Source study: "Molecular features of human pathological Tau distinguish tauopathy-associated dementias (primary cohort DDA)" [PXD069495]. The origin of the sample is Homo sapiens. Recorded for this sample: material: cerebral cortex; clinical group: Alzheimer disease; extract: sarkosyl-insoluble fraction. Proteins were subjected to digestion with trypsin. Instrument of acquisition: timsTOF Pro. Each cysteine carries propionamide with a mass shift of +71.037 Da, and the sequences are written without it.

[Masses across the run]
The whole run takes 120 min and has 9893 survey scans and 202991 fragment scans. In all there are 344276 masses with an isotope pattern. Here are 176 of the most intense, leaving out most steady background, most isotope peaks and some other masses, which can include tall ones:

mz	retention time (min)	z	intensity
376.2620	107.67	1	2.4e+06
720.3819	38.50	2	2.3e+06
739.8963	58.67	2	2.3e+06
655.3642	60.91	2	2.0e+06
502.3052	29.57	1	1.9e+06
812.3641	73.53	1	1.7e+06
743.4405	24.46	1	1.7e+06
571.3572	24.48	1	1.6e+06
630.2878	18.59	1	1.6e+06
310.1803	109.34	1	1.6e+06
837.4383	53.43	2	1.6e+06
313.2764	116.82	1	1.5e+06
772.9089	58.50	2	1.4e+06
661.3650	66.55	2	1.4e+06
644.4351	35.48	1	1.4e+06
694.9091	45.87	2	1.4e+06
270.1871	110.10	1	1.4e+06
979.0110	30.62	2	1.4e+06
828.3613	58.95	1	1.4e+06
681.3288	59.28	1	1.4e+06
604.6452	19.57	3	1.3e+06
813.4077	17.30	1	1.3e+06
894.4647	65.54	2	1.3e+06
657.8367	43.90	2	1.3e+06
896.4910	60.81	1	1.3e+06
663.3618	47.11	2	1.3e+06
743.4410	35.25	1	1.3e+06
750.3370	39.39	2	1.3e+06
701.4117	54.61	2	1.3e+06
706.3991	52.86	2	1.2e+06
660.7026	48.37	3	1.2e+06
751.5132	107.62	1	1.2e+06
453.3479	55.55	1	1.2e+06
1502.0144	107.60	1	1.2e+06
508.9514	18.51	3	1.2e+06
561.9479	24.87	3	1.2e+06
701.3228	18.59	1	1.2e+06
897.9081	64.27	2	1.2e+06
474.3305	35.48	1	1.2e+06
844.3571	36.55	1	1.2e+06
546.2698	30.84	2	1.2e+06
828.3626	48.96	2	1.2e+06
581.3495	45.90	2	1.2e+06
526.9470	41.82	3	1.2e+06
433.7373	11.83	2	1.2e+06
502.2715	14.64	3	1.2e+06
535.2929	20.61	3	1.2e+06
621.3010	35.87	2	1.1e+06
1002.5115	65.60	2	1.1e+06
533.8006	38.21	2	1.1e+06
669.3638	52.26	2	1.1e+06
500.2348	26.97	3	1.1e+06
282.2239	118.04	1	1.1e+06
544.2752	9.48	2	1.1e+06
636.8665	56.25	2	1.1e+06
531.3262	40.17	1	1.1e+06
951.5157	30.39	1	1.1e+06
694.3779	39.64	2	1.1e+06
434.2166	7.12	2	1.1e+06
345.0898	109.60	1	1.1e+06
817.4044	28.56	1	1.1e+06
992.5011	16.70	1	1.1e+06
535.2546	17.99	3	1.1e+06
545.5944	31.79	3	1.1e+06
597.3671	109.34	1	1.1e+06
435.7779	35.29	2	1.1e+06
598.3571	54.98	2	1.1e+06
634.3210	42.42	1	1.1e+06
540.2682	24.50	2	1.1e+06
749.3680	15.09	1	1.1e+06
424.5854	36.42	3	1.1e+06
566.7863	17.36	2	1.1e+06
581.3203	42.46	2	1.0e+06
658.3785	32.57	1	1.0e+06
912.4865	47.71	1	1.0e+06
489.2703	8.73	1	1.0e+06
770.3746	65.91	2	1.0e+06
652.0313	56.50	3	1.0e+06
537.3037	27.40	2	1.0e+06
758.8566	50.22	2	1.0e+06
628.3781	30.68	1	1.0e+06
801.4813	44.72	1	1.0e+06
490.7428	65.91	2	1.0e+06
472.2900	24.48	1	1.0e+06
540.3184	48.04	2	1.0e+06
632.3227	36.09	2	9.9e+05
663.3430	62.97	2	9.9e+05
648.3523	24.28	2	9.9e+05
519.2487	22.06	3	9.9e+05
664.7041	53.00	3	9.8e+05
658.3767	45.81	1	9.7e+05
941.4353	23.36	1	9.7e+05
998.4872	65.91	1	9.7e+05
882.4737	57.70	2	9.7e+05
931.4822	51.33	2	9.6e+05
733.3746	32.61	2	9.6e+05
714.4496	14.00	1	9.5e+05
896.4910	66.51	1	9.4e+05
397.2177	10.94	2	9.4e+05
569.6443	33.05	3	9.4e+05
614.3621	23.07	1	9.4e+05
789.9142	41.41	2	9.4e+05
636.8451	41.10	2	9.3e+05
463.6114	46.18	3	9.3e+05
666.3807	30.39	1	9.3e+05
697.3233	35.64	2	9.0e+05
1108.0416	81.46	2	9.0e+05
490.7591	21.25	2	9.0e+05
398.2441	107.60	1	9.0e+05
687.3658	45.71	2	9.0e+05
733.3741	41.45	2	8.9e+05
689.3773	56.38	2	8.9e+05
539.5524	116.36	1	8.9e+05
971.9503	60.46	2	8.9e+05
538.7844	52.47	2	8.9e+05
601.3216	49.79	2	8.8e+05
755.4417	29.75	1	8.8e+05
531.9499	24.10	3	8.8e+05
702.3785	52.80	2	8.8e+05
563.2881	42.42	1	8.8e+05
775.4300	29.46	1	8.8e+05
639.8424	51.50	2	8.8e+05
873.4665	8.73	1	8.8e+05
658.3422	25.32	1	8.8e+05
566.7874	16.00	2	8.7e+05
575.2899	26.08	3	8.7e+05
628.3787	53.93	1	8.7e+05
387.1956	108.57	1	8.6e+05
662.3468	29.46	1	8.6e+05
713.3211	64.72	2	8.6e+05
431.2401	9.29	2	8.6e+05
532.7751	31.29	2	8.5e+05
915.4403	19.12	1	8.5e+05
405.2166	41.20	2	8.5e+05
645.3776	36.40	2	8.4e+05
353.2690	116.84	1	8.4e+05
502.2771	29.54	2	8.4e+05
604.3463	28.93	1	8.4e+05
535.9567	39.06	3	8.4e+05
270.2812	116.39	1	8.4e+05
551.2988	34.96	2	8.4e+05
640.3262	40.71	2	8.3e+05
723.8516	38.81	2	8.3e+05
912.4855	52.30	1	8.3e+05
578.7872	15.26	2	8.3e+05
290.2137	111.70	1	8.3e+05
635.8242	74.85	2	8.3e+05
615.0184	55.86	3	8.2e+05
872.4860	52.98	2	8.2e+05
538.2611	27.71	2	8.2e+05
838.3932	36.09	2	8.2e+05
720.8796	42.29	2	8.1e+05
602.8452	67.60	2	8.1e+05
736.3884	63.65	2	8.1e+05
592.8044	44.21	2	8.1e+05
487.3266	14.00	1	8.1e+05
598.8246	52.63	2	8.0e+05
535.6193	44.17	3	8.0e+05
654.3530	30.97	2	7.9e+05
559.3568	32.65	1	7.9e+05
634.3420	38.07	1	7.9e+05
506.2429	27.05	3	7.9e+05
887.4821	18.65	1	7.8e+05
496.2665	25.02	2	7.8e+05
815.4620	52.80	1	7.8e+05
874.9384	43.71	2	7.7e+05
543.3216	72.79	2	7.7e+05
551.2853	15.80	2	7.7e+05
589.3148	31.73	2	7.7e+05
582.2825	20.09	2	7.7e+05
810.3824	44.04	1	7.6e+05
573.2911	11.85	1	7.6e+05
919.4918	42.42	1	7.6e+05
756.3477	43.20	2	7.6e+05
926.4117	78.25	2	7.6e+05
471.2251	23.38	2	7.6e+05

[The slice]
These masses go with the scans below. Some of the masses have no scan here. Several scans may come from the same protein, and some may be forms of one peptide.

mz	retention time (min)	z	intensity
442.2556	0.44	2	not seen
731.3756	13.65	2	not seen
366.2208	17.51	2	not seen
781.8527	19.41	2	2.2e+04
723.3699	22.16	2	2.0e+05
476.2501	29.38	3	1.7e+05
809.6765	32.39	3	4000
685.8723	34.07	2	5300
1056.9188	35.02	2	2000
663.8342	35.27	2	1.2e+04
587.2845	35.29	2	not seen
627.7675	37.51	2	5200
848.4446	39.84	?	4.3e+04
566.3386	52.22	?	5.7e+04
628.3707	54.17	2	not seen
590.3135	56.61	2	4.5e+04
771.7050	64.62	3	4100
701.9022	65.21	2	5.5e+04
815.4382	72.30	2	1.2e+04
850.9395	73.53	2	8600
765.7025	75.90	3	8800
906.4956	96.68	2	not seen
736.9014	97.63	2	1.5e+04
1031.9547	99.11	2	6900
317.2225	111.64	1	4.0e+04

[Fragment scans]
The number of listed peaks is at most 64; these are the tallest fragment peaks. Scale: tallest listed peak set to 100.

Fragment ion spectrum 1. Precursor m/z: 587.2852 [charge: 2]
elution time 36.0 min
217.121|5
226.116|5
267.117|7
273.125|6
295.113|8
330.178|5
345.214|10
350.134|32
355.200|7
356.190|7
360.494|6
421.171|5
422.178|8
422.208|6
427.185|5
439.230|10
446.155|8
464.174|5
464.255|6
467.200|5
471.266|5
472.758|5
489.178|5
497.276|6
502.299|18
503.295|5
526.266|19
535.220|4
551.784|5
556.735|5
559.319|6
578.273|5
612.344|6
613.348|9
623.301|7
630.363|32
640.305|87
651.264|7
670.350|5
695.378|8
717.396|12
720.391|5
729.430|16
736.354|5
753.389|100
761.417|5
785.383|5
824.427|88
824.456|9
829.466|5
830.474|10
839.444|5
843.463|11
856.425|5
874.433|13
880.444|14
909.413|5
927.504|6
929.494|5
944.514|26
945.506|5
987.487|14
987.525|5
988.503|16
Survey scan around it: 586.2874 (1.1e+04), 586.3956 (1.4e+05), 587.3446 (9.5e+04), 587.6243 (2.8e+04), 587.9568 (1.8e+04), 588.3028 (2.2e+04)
Best hit: DAYAINSYTR
P(correct): 0.99
Source protein: Acetyl-CoA acetyltransferase, mitochondrial (ACAT1, P24752)
Assigned peaks: 439.230 (y3) | 526.266 (y4) | 640.305 (y5) | 753.389 (y6) | 824.427 (y7) | 987.487 (y8) | 350.134 (b3) | 421.171 (b4) | 422.208 (y3-NH3) | 578.273 (precursor-H2O(2+))

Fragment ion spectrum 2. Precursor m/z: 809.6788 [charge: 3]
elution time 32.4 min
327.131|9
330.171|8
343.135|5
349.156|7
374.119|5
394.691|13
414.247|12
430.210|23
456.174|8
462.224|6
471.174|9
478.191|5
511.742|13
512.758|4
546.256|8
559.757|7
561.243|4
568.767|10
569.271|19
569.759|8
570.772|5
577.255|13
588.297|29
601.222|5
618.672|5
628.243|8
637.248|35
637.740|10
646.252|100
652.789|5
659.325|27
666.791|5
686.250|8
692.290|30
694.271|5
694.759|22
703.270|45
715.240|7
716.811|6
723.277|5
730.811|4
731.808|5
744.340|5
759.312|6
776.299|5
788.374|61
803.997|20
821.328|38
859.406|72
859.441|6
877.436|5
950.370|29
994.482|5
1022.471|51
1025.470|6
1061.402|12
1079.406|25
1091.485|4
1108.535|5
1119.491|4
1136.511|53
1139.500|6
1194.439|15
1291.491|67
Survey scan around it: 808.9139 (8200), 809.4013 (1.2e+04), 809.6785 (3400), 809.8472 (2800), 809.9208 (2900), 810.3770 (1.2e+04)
Best hit: RASVCAEAYNPDEEEDDAESR
P(correct): 0.99
Source protein: cAMP-dependent protein kinase type II-beta regulatory subunit (PRKAR2B, P31323)
Assigned peaks: 462.224 (y4) | 577.255 (y5) | 692.290 (y6) | 821.328 (y7) | 950.370 (y8) | 1079.406 (y9) | 1194.439 (y10) | 1291.491 (y11) | 646.252 (y11(2+)) | 703.270 (y12(2+)) | 414.247 (b4) | 588.297 (b5) | 659.325 (b6) | 330.171 (b6(2+)) | 788.374 (b7) | 394.691 (b7(2+)) | 859.406 (b8) | 430.210 (b8(2+)) | 1022.471 (b9) | 511.742 (b9(2+)) | 1136.511 (b10) | 568.767 (b10(2+)) | 1061.402 (y9-H2O) | 637.248 (y11-H2O(2+)) | 637.740 (y11-NH3(2+)) | 694.271 (y12-H2O(2+)) | 694.759 (y12-NH3(2+)) | 776.299 (y13-NH3(2+)) | 1119.491 (b10-NH3) | 559.757 (b10-H2O(2+)) | 730.811 (b13-NH3(2+)) | 994.482 (a9) | 803.997 (precursor-NH3(3+)) | 327.131 (int NPD) | 374.119 (int DEE) | 456.174 (int NPDE) | 471.174 (int PDEE) | 478.191 (int EAYN) | 715.240 (int PDEEED)

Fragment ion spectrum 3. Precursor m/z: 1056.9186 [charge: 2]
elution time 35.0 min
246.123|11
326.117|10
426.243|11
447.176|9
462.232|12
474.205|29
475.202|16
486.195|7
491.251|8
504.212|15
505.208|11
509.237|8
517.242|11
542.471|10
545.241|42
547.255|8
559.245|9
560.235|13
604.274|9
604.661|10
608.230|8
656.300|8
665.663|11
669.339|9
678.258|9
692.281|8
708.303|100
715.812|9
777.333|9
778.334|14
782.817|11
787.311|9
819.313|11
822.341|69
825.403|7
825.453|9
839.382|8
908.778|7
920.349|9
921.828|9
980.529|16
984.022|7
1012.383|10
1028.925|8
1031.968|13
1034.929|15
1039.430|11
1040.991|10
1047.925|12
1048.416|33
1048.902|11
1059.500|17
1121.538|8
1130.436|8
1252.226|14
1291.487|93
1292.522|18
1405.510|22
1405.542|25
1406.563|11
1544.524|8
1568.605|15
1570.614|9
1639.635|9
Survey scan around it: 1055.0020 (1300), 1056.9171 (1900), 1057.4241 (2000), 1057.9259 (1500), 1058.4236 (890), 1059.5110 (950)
Compared with scan 2, this peptide measures about 314.19 Da lighter. Recurring here: that scan's y4, y6 and y11.
Best hit: VCAEAYNPDEEEDDAESR
P(correct): 0.90
Source protein: cAMP-dependent protein kinase type II-beta regulatory subunit (PRKAR2B, P31323)
Assigned peaks: 462.232 (y4) | 692.281 (y6) | 1291.487 (y11) | 1405.542 (y12) | 1568.605 (y13) | 1639.635 (y14) | 920.349 (y16(2+)) | 474.205 (b4) | 545.241 (b5) | 708.303 (b6) | 822.341 (b7) | 1292.522 (b11) | 559.245 (y5-H2O) | 560.235 (y5-NH3) | 246.123 (a2) | 517.242 (a5) | 1047.925 (precursor-H2O(2+)) | 1048.416 (precursor-NH3(2+))

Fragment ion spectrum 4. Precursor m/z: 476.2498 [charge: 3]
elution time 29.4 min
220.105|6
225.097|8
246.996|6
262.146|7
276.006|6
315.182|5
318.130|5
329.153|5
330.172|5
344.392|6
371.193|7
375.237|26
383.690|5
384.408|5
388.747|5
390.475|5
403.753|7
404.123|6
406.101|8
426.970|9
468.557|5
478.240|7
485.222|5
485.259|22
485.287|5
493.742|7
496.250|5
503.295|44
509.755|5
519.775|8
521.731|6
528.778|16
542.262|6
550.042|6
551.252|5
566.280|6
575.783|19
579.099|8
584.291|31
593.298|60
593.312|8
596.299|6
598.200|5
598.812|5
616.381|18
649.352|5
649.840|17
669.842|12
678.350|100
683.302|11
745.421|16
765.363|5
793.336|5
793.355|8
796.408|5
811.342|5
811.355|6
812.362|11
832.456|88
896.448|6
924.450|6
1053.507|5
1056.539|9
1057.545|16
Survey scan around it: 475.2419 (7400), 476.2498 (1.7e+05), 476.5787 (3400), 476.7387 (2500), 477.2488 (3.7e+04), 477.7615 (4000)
Best hit: AGIESHSELQISR
P(correct): 0.99
Source protein: Nuclear mitotic apparatus protein 1 (NUMA1, Q14980)
Assigned peaks: 375.237 (y3) | 503.295 (y4) | 616.381 (y5) | 745.421 (y6) | 832.456 (y7) | 485.259 (y8(2+)) | 1056.539 (y9) | 528.778 (y9(2+)) | 593.298 (y10(2+)) | 649.840 (y11(2+)) | 678.350 (y12(2+)) | 371.193 (b4) | 811.355 (b8) | 924.450 (b9) | 485.287 (y4-H2O) | 519.775 (y9-H2O(2+)) | 584.291 (y10-H2O(2+)) | 669.842 (y12-NH3(2+)) | 793.355 (b8-H2O) | 896.448 (a9) | 225.097 (int SH)

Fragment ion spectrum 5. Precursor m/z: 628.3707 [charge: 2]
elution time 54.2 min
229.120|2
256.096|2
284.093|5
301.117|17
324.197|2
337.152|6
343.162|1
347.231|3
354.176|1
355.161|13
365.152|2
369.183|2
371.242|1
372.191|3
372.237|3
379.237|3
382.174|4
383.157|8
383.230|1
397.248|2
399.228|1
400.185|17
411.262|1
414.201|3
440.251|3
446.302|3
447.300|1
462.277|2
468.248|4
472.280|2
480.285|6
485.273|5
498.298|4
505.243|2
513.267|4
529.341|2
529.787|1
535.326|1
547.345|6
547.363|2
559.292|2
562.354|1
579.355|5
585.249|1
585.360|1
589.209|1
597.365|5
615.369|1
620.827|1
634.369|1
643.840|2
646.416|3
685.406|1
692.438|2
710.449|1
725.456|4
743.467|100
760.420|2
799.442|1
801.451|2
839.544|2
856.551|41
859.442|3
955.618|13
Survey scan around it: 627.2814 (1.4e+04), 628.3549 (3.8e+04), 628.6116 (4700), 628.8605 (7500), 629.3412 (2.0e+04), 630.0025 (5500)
Best hit: GNEVIPVTVTVK
P(correct): 0.99
Source protein: Acetyl-CoA acetyltransferase, mitochondrial (ACAT1, P24752)
Assigned peaks: 347.231 (y3) | 446.302 (y4) | 547.345 (y5) | 646.416 (y6) | 743.467 (y7) | 372.237 (y7(2+)) | 856.551 (y8) | 955.618 (y9) | 301.117 (b3) | 400.185 (b4) | 513.267 (b5) | 529.341 (y5-H2O) | 725.456 (y7-H2O) | 284.093 (b3-NH3) | 382.174 (b4-H2O) | 383.157 (b4-NH3) | 372.191 (a4) | 485.273 (a5) | 229.120 (int EV) | 343.162 (int NEV) | 397.248 (int PVTV) | 411.262 (int IPVT) | 597.365 (int PVTVTV)

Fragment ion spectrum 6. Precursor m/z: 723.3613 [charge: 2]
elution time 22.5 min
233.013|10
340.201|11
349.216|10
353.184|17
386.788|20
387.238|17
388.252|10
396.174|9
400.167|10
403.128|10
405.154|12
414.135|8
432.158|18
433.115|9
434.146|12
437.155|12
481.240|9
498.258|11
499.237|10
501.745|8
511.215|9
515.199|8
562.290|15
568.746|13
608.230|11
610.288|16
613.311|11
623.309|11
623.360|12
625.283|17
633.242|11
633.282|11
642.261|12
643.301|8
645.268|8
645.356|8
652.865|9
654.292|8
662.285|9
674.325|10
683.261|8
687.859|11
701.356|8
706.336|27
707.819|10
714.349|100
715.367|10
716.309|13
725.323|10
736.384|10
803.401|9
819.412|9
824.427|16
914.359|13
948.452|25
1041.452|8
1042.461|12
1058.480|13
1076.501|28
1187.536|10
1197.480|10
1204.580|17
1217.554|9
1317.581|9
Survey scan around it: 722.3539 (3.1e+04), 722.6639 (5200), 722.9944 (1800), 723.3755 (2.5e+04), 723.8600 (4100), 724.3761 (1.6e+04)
Best hit: QLQQECEQLQK
P(correct): 0.99
Source protein: Serine/threonine-protein kinase SIK3 (SIK3, Q9Y2K2)
Assigned peaks: 388.252 (y3) | 645.356 (y5) | 819.412 (y6) | 948.452 (y7) | 1076.501 (y8) | 1204.580 (y9) | 498.258 (b4) | 1058.480 (y8-H2O) | 1187.536 (y9-NH3) | 353.184 (b3-NH3) | 481.240 (b4-NH3) | 610.288 (b5-NH3) | 714.349 (precursor-H2O(2+))

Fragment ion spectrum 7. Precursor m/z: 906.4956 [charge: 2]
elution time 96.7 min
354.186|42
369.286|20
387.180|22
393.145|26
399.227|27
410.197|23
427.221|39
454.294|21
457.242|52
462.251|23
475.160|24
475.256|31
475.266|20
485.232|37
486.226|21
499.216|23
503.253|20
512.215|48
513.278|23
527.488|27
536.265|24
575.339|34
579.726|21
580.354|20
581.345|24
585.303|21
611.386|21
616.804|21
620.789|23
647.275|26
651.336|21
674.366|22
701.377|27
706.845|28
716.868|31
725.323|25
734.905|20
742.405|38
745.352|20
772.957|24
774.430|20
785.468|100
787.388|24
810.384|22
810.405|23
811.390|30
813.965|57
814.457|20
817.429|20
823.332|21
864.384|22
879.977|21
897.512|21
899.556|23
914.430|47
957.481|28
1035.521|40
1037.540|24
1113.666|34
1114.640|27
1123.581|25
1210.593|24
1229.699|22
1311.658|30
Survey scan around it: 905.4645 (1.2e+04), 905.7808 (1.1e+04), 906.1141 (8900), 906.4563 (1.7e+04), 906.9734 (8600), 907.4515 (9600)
Best hit: ADVLWNSQIPLLICR
P(correct): 0.98
Source protein: NEDD8-activating enzyme E1 regulatory subunit (NAE1, Q13564)
Assigned peaks: 462.251 (y3) | 575.339 (y4) | 785.468 (y6) | 1113.666 (y9) | 399.227 (b4) | 585.303 (b5) | 914.430 (b8)

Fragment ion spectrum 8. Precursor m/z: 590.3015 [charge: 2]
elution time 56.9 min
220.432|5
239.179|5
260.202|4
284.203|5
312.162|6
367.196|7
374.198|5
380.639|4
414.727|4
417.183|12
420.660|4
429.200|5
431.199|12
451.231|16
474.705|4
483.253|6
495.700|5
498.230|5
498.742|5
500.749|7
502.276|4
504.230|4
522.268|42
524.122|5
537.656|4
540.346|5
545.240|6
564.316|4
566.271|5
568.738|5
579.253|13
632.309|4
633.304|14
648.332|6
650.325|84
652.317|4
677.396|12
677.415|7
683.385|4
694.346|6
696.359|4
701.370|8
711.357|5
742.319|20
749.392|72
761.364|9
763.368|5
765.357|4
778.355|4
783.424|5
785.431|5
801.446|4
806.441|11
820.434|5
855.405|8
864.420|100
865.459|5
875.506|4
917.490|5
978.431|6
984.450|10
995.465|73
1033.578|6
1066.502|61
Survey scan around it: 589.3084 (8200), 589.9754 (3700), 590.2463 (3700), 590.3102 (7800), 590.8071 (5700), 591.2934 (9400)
Best hit: LAMDVQAFER
P(correct): 0.99
Source protein: cAMP-dependent protein kinase type II-beta regulatory subunit (PRKAR2B, P31323)
Assigned peaks: 451.231 (y3) | 522.268 (y4) | 650.325 (y5) | 749.392 (y6) | 864.420 (y7) | 995.465 (y8) | 498.230 (y8(2+)) | 1066.502 (y9) | 431.199 (b4) | 632.309 (y5-H2O) | 633.304 (y5-NH3) | 978.431 (y8-NH3) | 711.357 (b7-H2O) | 417.183 (int AMDV)

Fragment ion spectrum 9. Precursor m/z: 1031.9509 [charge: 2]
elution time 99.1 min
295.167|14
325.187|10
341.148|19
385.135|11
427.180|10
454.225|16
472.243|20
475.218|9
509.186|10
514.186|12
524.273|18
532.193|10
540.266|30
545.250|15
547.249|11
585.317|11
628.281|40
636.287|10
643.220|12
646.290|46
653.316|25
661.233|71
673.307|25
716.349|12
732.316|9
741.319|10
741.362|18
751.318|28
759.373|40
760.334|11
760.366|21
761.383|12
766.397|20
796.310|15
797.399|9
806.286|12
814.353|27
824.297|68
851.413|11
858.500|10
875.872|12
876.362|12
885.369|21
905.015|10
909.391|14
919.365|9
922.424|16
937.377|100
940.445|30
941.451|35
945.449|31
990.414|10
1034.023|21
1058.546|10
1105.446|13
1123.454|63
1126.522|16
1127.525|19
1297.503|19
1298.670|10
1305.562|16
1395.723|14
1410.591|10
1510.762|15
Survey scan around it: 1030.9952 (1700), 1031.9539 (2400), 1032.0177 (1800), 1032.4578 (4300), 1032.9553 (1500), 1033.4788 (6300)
Best hit: GETDEEYLWCIEQTLY
P(correct): 0.99
Source protein: Adenosylhomocysteinase (AHCY, P23526)
Assigned peaks: 295.167 (y2) | 524.273 (y4) | 653.316 (y5) | 766.397 (y6) | 940.445 (y7) | 1126.522 (y8) | 532.193 (b5) | 661.233 (b6) | 824.297 (b7) | 937.377 (b8) | 1123.454 (b9) | 1297.503 (b10) | 1410.591 (b11) | 636.287 (y5-NH3) | 922.424 (y7-H2O) | 385.135 (b4-H2O) | 514.186 (b5-H2O) | 643.220 (b6-H2O) | 806.286 (b7-H2O) | 919.365 (b8-H2O) | 1105.446 (b9-H2O) | 909.391 (a8) | 472.243 (int IEQT) | 941.451 (y7 isotope) | 1127.525 (y8 isotope)

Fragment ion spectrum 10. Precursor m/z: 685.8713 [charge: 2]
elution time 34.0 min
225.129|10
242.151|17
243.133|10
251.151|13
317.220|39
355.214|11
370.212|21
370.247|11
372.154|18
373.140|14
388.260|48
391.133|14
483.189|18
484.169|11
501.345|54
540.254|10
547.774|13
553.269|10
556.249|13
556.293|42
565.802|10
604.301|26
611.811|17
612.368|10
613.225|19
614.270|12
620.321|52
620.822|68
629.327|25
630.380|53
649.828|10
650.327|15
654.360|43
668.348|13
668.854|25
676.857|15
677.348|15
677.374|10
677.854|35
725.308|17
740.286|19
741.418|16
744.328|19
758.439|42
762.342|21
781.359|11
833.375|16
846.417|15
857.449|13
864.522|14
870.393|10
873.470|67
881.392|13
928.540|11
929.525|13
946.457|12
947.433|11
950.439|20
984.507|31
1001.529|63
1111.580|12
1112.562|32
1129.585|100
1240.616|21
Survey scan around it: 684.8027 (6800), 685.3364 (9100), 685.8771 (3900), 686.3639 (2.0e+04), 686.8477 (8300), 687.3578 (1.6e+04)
Best hit: IQQQDQELAGLK
P(correct): 0.99
Source protein: Nuclear mitotic apparatus protein 1 (NUMA1, Q14980)
Assigned peaks: 317.220 (y3) | 388.260 (y4) | 501.345 (y5) | 630.380 (y6) | 758.439 (y7) | 873.470 (y8) | 1001.529 (y9) | 1129.585 (y10) | 629.327 (y11(2+)) | 242.151 (b2) | 370.212 (b3) | 870.393 (b7) | 370.247 (y4-H2O) | 612.368 (y6-H2O) | 741.418 (y7-NH3) | 984.507 (y9-NH3) | 1111.580 (y10-H2O) | 1112.562 (y10-NH3) | 556.293 (y10-H2O(2+)) | 1240.616 (y11-NH3) | 620.321 (y11-H2O(2+)) | 620.822 (y11-NH3(2+)) | 676.857 (precursor-H2O(2+)) | 677.348 (precursor-NH3(2+)) | 243.133 (int EL) | 372.154 (int QQD)

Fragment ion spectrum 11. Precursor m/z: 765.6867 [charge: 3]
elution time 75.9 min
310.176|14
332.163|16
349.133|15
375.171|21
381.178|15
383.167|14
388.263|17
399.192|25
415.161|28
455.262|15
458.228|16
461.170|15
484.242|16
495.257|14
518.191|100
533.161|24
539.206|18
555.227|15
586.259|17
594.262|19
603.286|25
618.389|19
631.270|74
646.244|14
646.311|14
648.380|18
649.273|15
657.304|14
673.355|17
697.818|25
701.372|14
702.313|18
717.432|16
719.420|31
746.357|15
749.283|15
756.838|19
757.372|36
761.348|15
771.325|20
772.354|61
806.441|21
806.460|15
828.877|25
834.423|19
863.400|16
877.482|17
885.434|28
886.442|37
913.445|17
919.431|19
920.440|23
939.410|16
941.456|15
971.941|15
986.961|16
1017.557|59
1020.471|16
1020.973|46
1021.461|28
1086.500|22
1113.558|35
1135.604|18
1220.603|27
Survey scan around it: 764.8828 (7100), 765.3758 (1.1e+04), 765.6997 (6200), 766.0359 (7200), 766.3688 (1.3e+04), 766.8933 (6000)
Best hit: (pyro)-QGEYGLASICNGGGGASAM(ox)LIQK
P(correct): 0.90
Source protein: Acetyl-CoA acetyltransferase, mitochondrial (ACAT1, P24752)
Assigned peaks: 388.263 (y3) | 648.380 (y5) | 719.420 (y6) | 806.441 (y7) | 877.482 (y8) | 461.170 (b4) | 518.191 (b5) | 631.270 (b6) | 702.313 (b7) | 771.325 (b8-H2O) | 332.163 (int AM(ox)L) | 375.171 (int SIC)

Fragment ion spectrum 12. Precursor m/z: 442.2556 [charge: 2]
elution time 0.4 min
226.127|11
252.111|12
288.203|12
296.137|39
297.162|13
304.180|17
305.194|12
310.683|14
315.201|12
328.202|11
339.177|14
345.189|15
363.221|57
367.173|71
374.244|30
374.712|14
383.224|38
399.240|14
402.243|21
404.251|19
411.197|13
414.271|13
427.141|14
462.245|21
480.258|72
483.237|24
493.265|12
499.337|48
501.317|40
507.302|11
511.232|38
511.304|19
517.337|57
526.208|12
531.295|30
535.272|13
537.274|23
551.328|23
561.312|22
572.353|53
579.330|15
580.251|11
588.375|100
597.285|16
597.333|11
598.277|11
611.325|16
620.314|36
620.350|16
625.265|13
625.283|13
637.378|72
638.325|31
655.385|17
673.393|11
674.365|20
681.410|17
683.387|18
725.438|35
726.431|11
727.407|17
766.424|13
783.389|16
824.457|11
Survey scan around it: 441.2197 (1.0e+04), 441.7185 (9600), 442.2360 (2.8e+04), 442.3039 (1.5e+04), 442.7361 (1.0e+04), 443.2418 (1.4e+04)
Best hit: SAHAIGTVK
P(correct): 0.99
Source protein: cAMP-dependent protein kinase type II-beta regulatory subunit (PRKAR2B, P31323)
Assigned peaks: 404.251 (y4) | 517.337 (y5) | 588.375 (y6) | 725.438 (y7) | 363.221 (y7(2+)) | 296.137 (b3) | 367.173 (b4) | 480.258 (b5) | 537.274 (b6) | 638.325 (b7) | 462.245 (b5-H2O) | 620.314 (b7-H2O) | 339.177 (a4)

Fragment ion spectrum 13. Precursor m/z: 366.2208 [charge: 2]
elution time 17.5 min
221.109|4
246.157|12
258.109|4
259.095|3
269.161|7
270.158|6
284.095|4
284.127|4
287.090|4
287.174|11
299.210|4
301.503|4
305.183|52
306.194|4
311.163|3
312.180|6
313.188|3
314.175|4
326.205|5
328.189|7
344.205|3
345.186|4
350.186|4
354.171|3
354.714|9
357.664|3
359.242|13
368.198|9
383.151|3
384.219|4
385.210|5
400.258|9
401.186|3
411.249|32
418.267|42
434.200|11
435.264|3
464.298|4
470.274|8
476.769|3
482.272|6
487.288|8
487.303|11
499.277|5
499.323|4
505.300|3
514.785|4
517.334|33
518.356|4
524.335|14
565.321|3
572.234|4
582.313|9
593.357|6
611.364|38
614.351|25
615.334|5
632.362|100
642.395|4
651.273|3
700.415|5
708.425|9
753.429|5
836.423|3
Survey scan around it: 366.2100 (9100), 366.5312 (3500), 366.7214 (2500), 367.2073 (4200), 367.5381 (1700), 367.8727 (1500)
Best hit: VDVIGTK
P(correct): 0.95
Source protein: cAMP-dependent protein kinase type II-beta regulatory subunit (PRKAR2B, P31323)
Assigned peaks: 305.183 (y3) | 418.267 (y4) | 517.334 (y5) | 632.362 (y6) | 314.175 (b3) | 287.174 (y3-H2O) | 400.258 (y4-H2O) | 499.323 (y5-H2O) | 614.351 (y6-H2O) | 615.334 (y6-NH3) | 328.189 (int DVI) | 385.210 (int DVIG)

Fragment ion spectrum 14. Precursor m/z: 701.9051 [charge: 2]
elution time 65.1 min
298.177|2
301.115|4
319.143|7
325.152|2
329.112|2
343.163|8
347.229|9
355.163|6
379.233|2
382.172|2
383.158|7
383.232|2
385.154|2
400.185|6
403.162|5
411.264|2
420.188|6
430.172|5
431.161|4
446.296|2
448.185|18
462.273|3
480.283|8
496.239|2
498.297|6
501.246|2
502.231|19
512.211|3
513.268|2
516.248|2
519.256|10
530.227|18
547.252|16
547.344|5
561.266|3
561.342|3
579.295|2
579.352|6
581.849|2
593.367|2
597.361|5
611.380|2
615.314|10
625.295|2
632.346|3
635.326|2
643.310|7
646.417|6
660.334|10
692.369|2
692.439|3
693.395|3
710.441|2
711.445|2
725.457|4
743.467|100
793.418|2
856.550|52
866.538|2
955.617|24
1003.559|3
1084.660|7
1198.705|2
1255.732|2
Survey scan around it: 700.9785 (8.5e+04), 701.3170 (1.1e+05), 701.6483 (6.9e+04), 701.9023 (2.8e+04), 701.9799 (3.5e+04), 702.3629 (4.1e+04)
Relative to scan 5, this peptide measures about 147.07 Da heavier. Shared peaks include scan 5's y3, y4, y5, y6, y7, y8 and y9. Shifted by that mass: that scan's b3 to 448.185 (b4 here), b4 to 547.252 (b5 here), b5 to 660.334 (b6 here).
Best hit: FGNEVIPVTVTVK
P(correct): 0.99
Source protein: Acetyl-CoA acetyltransferase, mitochondrial (ACAT1, P24752)
Assigned peaks: 347.229 (y3) | 446.296 (y4) | 547.344 (y5) | 646.417 (y6) | 743.467 (y7) | 856.550 (y8) | 955.617 (y9) | 1084.660 (y10) | 1198.705 (y11) | 1255.732 (y12) | 319.143 (b3) | 448.185 (b4) | 547.252 (b5) | 660.334 (b6) | 725.457 (y7-H2O) | 430.172 (b4-H2O) | 431.161 (b4-NH3) | 530.227 (b5-NH3) | 643.310 (b6-NH3) | 420.188 (a4) | 519.256 (a5) | 693.395 (precursor-NH3(2+)) | 298.177 (int PVT) | 301.115 (int GNE) | 325.152 (int NEV-H2O) | 343.163 (int NEV) | 400.185 (int GNEV) | 597.361 (int PVTVTV)

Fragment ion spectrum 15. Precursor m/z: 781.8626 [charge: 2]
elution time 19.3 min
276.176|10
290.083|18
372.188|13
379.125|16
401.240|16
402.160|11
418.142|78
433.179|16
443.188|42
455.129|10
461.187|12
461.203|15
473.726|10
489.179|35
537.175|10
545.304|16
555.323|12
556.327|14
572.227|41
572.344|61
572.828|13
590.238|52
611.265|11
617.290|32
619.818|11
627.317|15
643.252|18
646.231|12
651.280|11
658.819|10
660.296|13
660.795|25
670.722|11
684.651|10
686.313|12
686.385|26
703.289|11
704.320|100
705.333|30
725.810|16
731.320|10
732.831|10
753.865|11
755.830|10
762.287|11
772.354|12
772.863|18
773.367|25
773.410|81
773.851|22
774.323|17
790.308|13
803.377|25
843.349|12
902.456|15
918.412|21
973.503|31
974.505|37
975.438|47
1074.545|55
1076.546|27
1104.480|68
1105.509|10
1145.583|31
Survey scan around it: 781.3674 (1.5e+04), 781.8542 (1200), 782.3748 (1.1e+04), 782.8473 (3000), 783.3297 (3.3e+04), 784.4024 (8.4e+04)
Best hit: CDQATAESNPVTQK
P(correct): 0.99
Source protein: Zinc finger ZZ-type and EF-hand domain-containing protein 1 (ZZEF1, O43149)
Assigned peaks: 572.344 (y5) | 686.385 (y6) | 773.410 (y7) | 902.456 (y8) | 973.503 (y9) | 1074.545 (y10) | 1145.583 (y11) | 290.083 (b2) | 418.142 (b3) | 489.179 (b4) | 790.308 (b7) | 555.323 (y5-NH3) | 643.252 (b6-H2O) | 461.187 (a4) | 772.863 (precursor-H2O(2+)) | 372.188 (int QATA) | 773.367 (precursor-H2O(2+) isotope) | 974.505 (y9 isotope)
Likely co-fragmented peptide: SASSGAEGDVSSEREP, 2+, precursor 782.84. Ions: 461.203 (b6) | 617.290 (y5) | 704.320 (y6) | 975.438 (y9) | 1104.480 (y10)

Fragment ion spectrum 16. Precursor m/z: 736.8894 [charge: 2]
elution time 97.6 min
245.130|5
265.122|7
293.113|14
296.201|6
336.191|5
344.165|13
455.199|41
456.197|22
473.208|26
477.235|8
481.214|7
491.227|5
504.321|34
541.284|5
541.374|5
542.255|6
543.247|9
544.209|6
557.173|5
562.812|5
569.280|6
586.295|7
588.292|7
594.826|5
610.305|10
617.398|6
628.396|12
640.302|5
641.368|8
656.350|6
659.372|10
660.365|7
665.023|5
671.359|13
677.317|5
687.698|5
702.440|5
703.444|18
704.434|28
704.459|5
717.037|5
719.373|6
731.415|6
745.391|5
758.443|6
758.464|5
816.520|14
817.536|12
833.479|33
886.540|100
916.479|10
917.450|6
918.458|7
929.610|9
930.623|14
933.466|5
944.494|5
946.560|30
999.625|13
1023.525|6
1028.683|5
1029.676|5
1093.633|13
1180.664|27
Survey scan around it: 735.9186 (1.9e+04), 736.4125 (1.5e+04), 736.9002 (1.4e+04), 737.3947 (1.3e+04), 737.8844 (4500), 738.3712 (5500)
Best hit: YESFIESLPFLK
P(correct): 0.99
Source protein: cAMP-dependent protein kinase type II-beta regulatory subunit (PRKAR2B, P31323)
Assigned peaks: 504.321 (y4) | 617.398 (y5) | 704.434 (y6) | 833.479 (y7) | 946.560 (y8) | 1093.633 (y9) | 1180.664 (y10) | 293.113 (b2) | 640.302 (b5) | 265.122 (a2) | 477.235 (int ESFI)

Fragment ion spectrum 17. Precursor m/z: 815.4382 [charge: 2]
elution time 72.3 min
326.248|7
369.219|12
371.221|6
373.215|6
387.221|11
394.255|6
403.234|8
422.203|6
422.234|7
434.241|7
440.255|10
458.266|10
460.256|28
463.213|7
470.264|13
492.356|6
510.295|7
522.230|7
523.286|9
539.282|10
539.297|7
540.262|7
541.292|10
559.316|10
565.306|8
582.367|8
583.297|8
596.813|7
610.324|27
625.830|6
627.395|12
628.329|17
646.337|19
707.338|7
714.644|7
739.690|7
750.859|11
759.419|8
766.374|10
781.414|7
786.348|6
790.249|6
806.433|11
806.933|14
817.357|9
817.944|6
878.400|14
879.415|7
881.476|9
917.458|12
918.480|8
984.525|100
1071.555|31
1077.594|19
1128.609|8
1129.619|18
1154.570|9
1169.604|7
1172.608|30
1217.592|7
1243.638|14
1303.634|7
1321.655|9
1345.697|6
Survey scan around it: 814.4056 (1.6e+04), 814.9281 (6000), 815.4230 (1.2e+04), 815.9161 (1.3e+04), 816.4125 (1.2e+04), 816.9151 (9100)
Best hit: ATITATSPGALWGLDR
P(correct): 0.99
Source protein: cAMP-dependent protein kinase type II-beta regulatory subunit (PRKAR2B, P31323)
Assigned peaks: 403.234 (y3) | 460.256 (y4) | 759.419 (y6) | 1071.555 (y10) | 1172.608 (y11) | 1243.638 (y12) | 387.221 (b4) | 458.266 (b5) | 559.316 (b6) | 646.337 (b7) | 984.525 (b11) | 369.219 (b4-H2O) | 440.255 (b5-H2O) | 541.292 (b6-H2O) | 628.329 (b7-H2O) | 806.433 (precursor-H2O(2+)) | 806.933 (precursor-NH3(2+))

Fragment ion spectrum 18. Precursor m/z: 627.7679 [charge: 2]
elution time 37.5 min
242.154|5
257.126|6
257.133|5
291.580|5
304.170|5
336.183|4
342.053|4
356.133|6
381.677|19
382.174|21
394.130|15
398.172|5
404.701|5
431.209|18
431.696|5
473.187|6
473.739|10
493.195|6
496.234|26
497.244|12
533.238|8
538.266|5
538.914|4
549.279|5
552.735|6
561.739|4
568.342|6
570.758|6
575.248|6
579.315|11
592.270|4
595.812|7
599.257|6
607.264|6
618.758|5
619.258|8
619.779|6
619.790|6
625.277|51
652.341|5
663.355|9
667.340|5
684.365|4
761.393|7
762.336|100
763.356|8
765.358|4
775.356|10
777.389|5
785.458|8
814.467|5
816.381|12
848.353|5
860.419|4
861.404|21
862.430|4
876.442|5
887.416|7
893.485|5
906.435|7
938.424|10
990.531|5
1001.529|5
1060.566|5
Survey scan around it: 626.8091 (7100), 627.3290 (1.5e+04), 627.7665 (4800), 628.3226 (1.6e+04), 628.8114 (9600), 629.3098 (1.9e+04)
Best hit: DDYVHEFCR
P(correct): 0.99
Source protein: NEDD8-activating enzyme E1 regulatory subunit (NAE1, Q13564)
Assigned peaks: 496.234 (y3) | 625.277 (y4) | 762.336 (y5) | 381.677 (y5(2+)) | 861.404 (y6) | 431.209 (y6(2+)) | 394.130 (b3) | 493.195 (b4) | 607.264 (y4-H2O) | 561.739 (y8-NH3(2+)) | 618.758 (precursor-H2O(2+)) | 619.258 (precursor-NH3(2+))

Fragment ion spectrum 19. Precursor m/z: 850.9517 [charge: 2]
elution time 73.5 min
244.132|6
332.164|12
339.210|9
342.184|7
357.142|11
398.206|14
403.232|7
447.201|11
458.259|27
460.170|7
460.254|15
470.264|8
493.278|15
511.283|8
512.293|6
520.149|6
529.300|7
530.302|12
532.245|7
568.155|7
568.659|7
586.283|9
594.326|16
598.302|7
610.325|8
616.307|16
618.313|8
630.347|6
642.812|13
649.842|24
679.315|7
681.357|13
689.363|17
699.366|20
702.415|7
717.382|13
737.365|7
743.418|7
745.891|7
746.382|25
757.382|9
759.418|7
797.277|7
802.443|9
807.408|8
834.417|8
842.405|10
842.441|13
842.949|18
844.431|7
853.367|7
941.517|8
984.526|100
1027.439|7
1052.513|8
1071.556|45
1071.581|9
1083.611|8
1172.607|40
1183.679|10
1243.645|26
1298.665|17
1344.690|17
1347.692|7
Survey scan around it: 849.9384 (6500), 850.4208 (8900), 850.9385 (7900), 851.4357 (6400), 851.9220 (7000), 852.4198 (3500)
Against scan 17, the neutral mass is about 71.03 Da heavier. The peaks in common include scan 17's y3, y4, y6, y10, y11 and y12. Moved by the same mass: scan 17's b4 to 458.259 (b5 here), b5 to 529.300 (b6 here), b6 to 630.347 (b7 here).
Best hit: AATITATSPGALWGLDR
P(correct): 0.99
Source protein: cAMP-dependent protein kinase type II-beta regulatory subunit (PRKAR2B, P31323)
Assigned peaks: 403.232 (y3) | 460.254 (y4) | 759.418 (y6) | 984.526 (y9) | 1071.556 (y10) | 1172.607 (y11) | 1243.645 (y12) | 1344.690 (y13) | 244.132 (b3) | 458.259 (b5) | 529.300 (b6) | 630.347 (b7) | 717.382 (b8) | 1298.665 (b14) | 511.283 (b6-H2O) | 699.366 (b8-H2O) | 842.441 (precursor-NH3(2+)) | 842.949 (precursor-NH3(2+) isotope)

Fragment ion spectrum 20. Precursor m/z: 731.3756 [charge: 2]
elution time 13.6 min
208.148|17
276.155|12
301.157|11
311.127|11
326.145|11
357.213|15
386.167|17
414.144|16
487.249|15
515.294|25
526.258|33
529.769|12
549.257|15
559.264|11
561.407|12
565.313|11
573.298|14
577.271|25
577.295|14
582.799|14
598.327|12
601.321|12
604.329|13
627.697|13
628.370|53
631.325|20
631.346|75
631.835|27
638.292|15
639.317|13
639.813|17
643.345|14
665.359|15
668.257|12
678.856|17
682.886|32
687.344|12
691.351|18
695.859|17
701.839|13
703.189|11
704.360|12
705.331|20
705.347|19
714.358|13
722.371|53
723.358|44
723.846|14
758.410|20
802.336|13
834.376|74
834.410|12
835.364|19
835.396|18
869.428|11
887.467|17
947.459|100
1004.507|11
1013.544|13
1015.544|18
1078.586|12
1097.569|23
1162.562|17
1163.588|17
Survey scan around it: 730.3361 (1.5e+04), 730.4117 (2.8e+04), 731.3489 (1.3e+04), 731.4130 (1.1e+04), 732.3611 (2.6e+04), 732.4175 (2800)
Best hit: AEVSKLEQQCQK
P(correct): 0.99
Source protein: Nuclear mitotic apparatus protein 1 (NUMA1, Q14980)
Assigned peaks: 577.271 (y4) | 705.331 (y5) | 834.376 (y6) | 947.459 (y7) | 631.325 (y10(2+)) | 695.859 (y11(2+)) | 628.370 (b6) | 1013.544 (b9) | 559.264 (y4-H2O) | 529.769 (y8-NH3(2+)) | 687.344 (y11-NH3(2+)) | 722.371 (precursor-H2O(2+)) | 386.167 (int EQQ)

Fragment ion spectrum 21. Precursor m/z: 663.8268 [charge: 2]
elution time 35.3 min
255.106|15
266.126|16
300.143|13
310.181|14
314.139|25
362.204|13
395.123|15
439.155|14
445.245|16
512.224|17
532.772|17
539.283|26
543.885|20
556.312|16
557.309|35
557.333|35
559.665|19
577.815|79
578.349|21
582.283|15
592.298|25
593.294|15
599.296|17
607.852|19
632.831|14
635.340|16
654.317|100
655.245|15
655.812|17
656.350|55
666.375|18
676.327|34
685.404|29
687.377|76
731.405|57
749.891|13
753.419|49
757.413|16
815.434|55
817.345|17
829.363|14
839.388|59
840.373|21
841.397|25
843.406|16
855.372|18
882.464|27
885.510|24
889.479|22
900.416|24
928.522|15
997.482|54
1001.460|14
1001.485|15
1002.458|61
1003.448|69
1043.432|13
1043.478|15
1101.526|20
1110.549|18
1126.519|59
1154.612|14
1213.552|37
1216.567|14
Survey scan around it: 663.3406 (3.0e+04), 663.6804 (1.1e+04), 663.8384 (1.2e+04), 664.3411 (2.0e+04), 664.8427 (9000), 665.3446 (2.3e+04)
Best hit: ISEDESSGLVYK
P(correct): 0.90
Source protein: Bridge-like lipid transfer protein family member 3B (BLTP3B, A0JNW5)
Assigned peaks: 310.181 (y2) | 666.375 (y6) | 753.419 (y7) | 882.464 (y8) | 997.482 (y9) | 1126.519 (y10) | 1213.552 (y11)

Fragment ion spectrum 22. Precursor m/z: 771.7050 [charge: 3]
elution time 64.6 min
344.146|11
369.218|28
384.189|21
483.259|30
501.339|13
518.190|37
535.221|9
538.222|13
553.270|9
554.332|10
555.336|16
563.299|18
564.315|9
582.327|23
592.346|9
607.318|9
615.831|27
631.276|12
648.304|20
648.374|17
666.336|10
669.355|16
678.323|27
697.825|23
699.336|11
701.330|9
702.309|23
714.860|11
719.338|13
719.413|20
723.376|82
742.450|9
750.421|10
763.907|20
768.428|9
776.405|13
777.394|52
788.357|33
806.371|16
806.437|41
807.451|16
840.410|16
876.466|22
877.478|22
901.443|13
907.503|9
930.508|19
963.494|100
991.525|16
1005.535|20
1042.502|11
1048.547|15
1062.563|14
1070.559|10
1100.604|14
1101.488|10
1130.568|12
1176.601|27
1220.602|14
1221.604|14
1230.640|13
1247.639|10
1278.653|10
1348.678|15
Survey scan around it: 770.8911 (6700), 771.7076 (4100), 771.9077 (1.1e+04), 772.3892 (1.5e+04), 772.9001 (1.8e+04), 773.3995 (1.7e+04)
Relative to scan 11, the neutral mass is about 18.05 Da heavier. The peaks in common include that scan's y5, y6, y7 and y8.
Best hit: QGEYGLASICN(deam)GGGGASAM(ox)LIQK
P(correct): 0.90
Source protein: Acetyl-CoA acetyltransferase, mitochondrial (ACAT1, P24752)
Assigned peaks: 501.339 (y4) | 648.374 (y5) | 719.413 (y6) | 806.437 (y7) | 877.478 (y8) | 991.525 (y10) | 1048.547 (y11) | 1220.602 (y13) | 697.825 (y14(2+)) | 535.221 (b5) | 648.304 (b6) | 719.338 (b7) | 806.371 (b8) | 742.450 (y7-CH4SO) | 518.190 (b5-NH3) | 631.276 (b6-NH3) | 701.330 (b7-H2O) | 702.309 (b7-NH3) | 788.357 (b8-H2O) | 901.443 (b9-H2O) | 1221.604 (y13 isotope)

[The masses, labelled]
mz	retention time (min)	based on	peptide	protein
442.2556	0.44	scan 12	SAHAIGTVK	PRKAR2B
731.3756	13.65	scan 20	AEVSKLEQQCQK	NUMA1
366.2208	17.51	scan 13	VDVIGTK	PRKAR2B
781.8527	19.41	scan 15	CDQATAESNPVTQK	ZZEF1
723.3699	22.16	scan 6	QLQQECEQLQK	SIK3
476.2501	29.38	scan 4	AGIESHSELQISR	NUMA1
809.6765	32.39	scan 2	RASVCAEAYNPDEEEDDAESR	PRKAR2B
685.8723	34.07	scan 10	IQQQDQELAGLK	NUMA1
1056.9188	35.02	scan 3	VCAEAYNPDEEEDDAESR	PRKAR2B
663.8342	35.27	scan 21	ISEDESSGLVYK	BLTP3B
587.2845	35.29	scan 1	DAYAINSYTR	ACAT1
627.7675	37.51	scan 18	DDYVHEFCR	NAE1
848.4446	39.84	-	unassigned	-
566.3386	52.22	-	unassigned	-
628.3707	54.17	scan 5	GNEVIPVTVTVK	ACAT1
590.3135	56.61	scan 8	LAMDVQAFER	PRKAR2B
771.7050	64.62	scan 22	QGEYGLASICN(deam)GGGGASAM(ox)LIQK	ACAT1
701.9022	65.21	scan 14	FGNEVIPVTVTVK	ACAT1
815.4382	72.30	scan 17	ATITATSPGALWGLDR	PRKAR2B
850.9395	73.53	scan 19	AATITATSPGALWGLDR	PRKAR2B
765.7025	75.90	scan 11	(pyro)-QGEYGLASICNGGGGASAM(ox)LIQK	ACAT1
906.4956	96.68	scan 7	ADVLWNSQIPLLICR	NAE1
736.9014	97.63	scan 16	YESFIESLPFLK	PRKAR2B
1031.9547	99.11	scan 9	GETDEEYLWCIEQTLY	AHCY
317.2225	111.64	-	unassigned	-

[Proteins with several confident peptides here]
- Scans 1, 5, 11, 14 and 22: 4 peptides of Acetyl-CoA acetyltransferase, mitochondrial (ACAT1, P24752). These scans cover residues 212-221, 231-243 and 404-426 of its 427 residues.
- Scans 2, 3, 8, 12, 13, 16, 17 and 19: 8 peptides of cAMP-dependent protein kinase type II-beta regulatory subunit (PRKAR2B, P31323). These scans cover residues 112-132, 233-249, 267-278, 289-295, 364-372 and 374-383 of its 418 residues.
- Scans 4, 10 and 20: 3 peptides of Nuclear mitotic apparatus protein 1 (NUMA1, Q14980). These scans cover residues 514-525, 857-869 and 1127-1138 of its 2115 residues.
- Scans 7 and 18: 2 peptides of NEDD8-activating enzyme E1 regulatory subunit (NAE1, Q13564). These scans cover residues 140-154 and 476-484 of its 534 residues.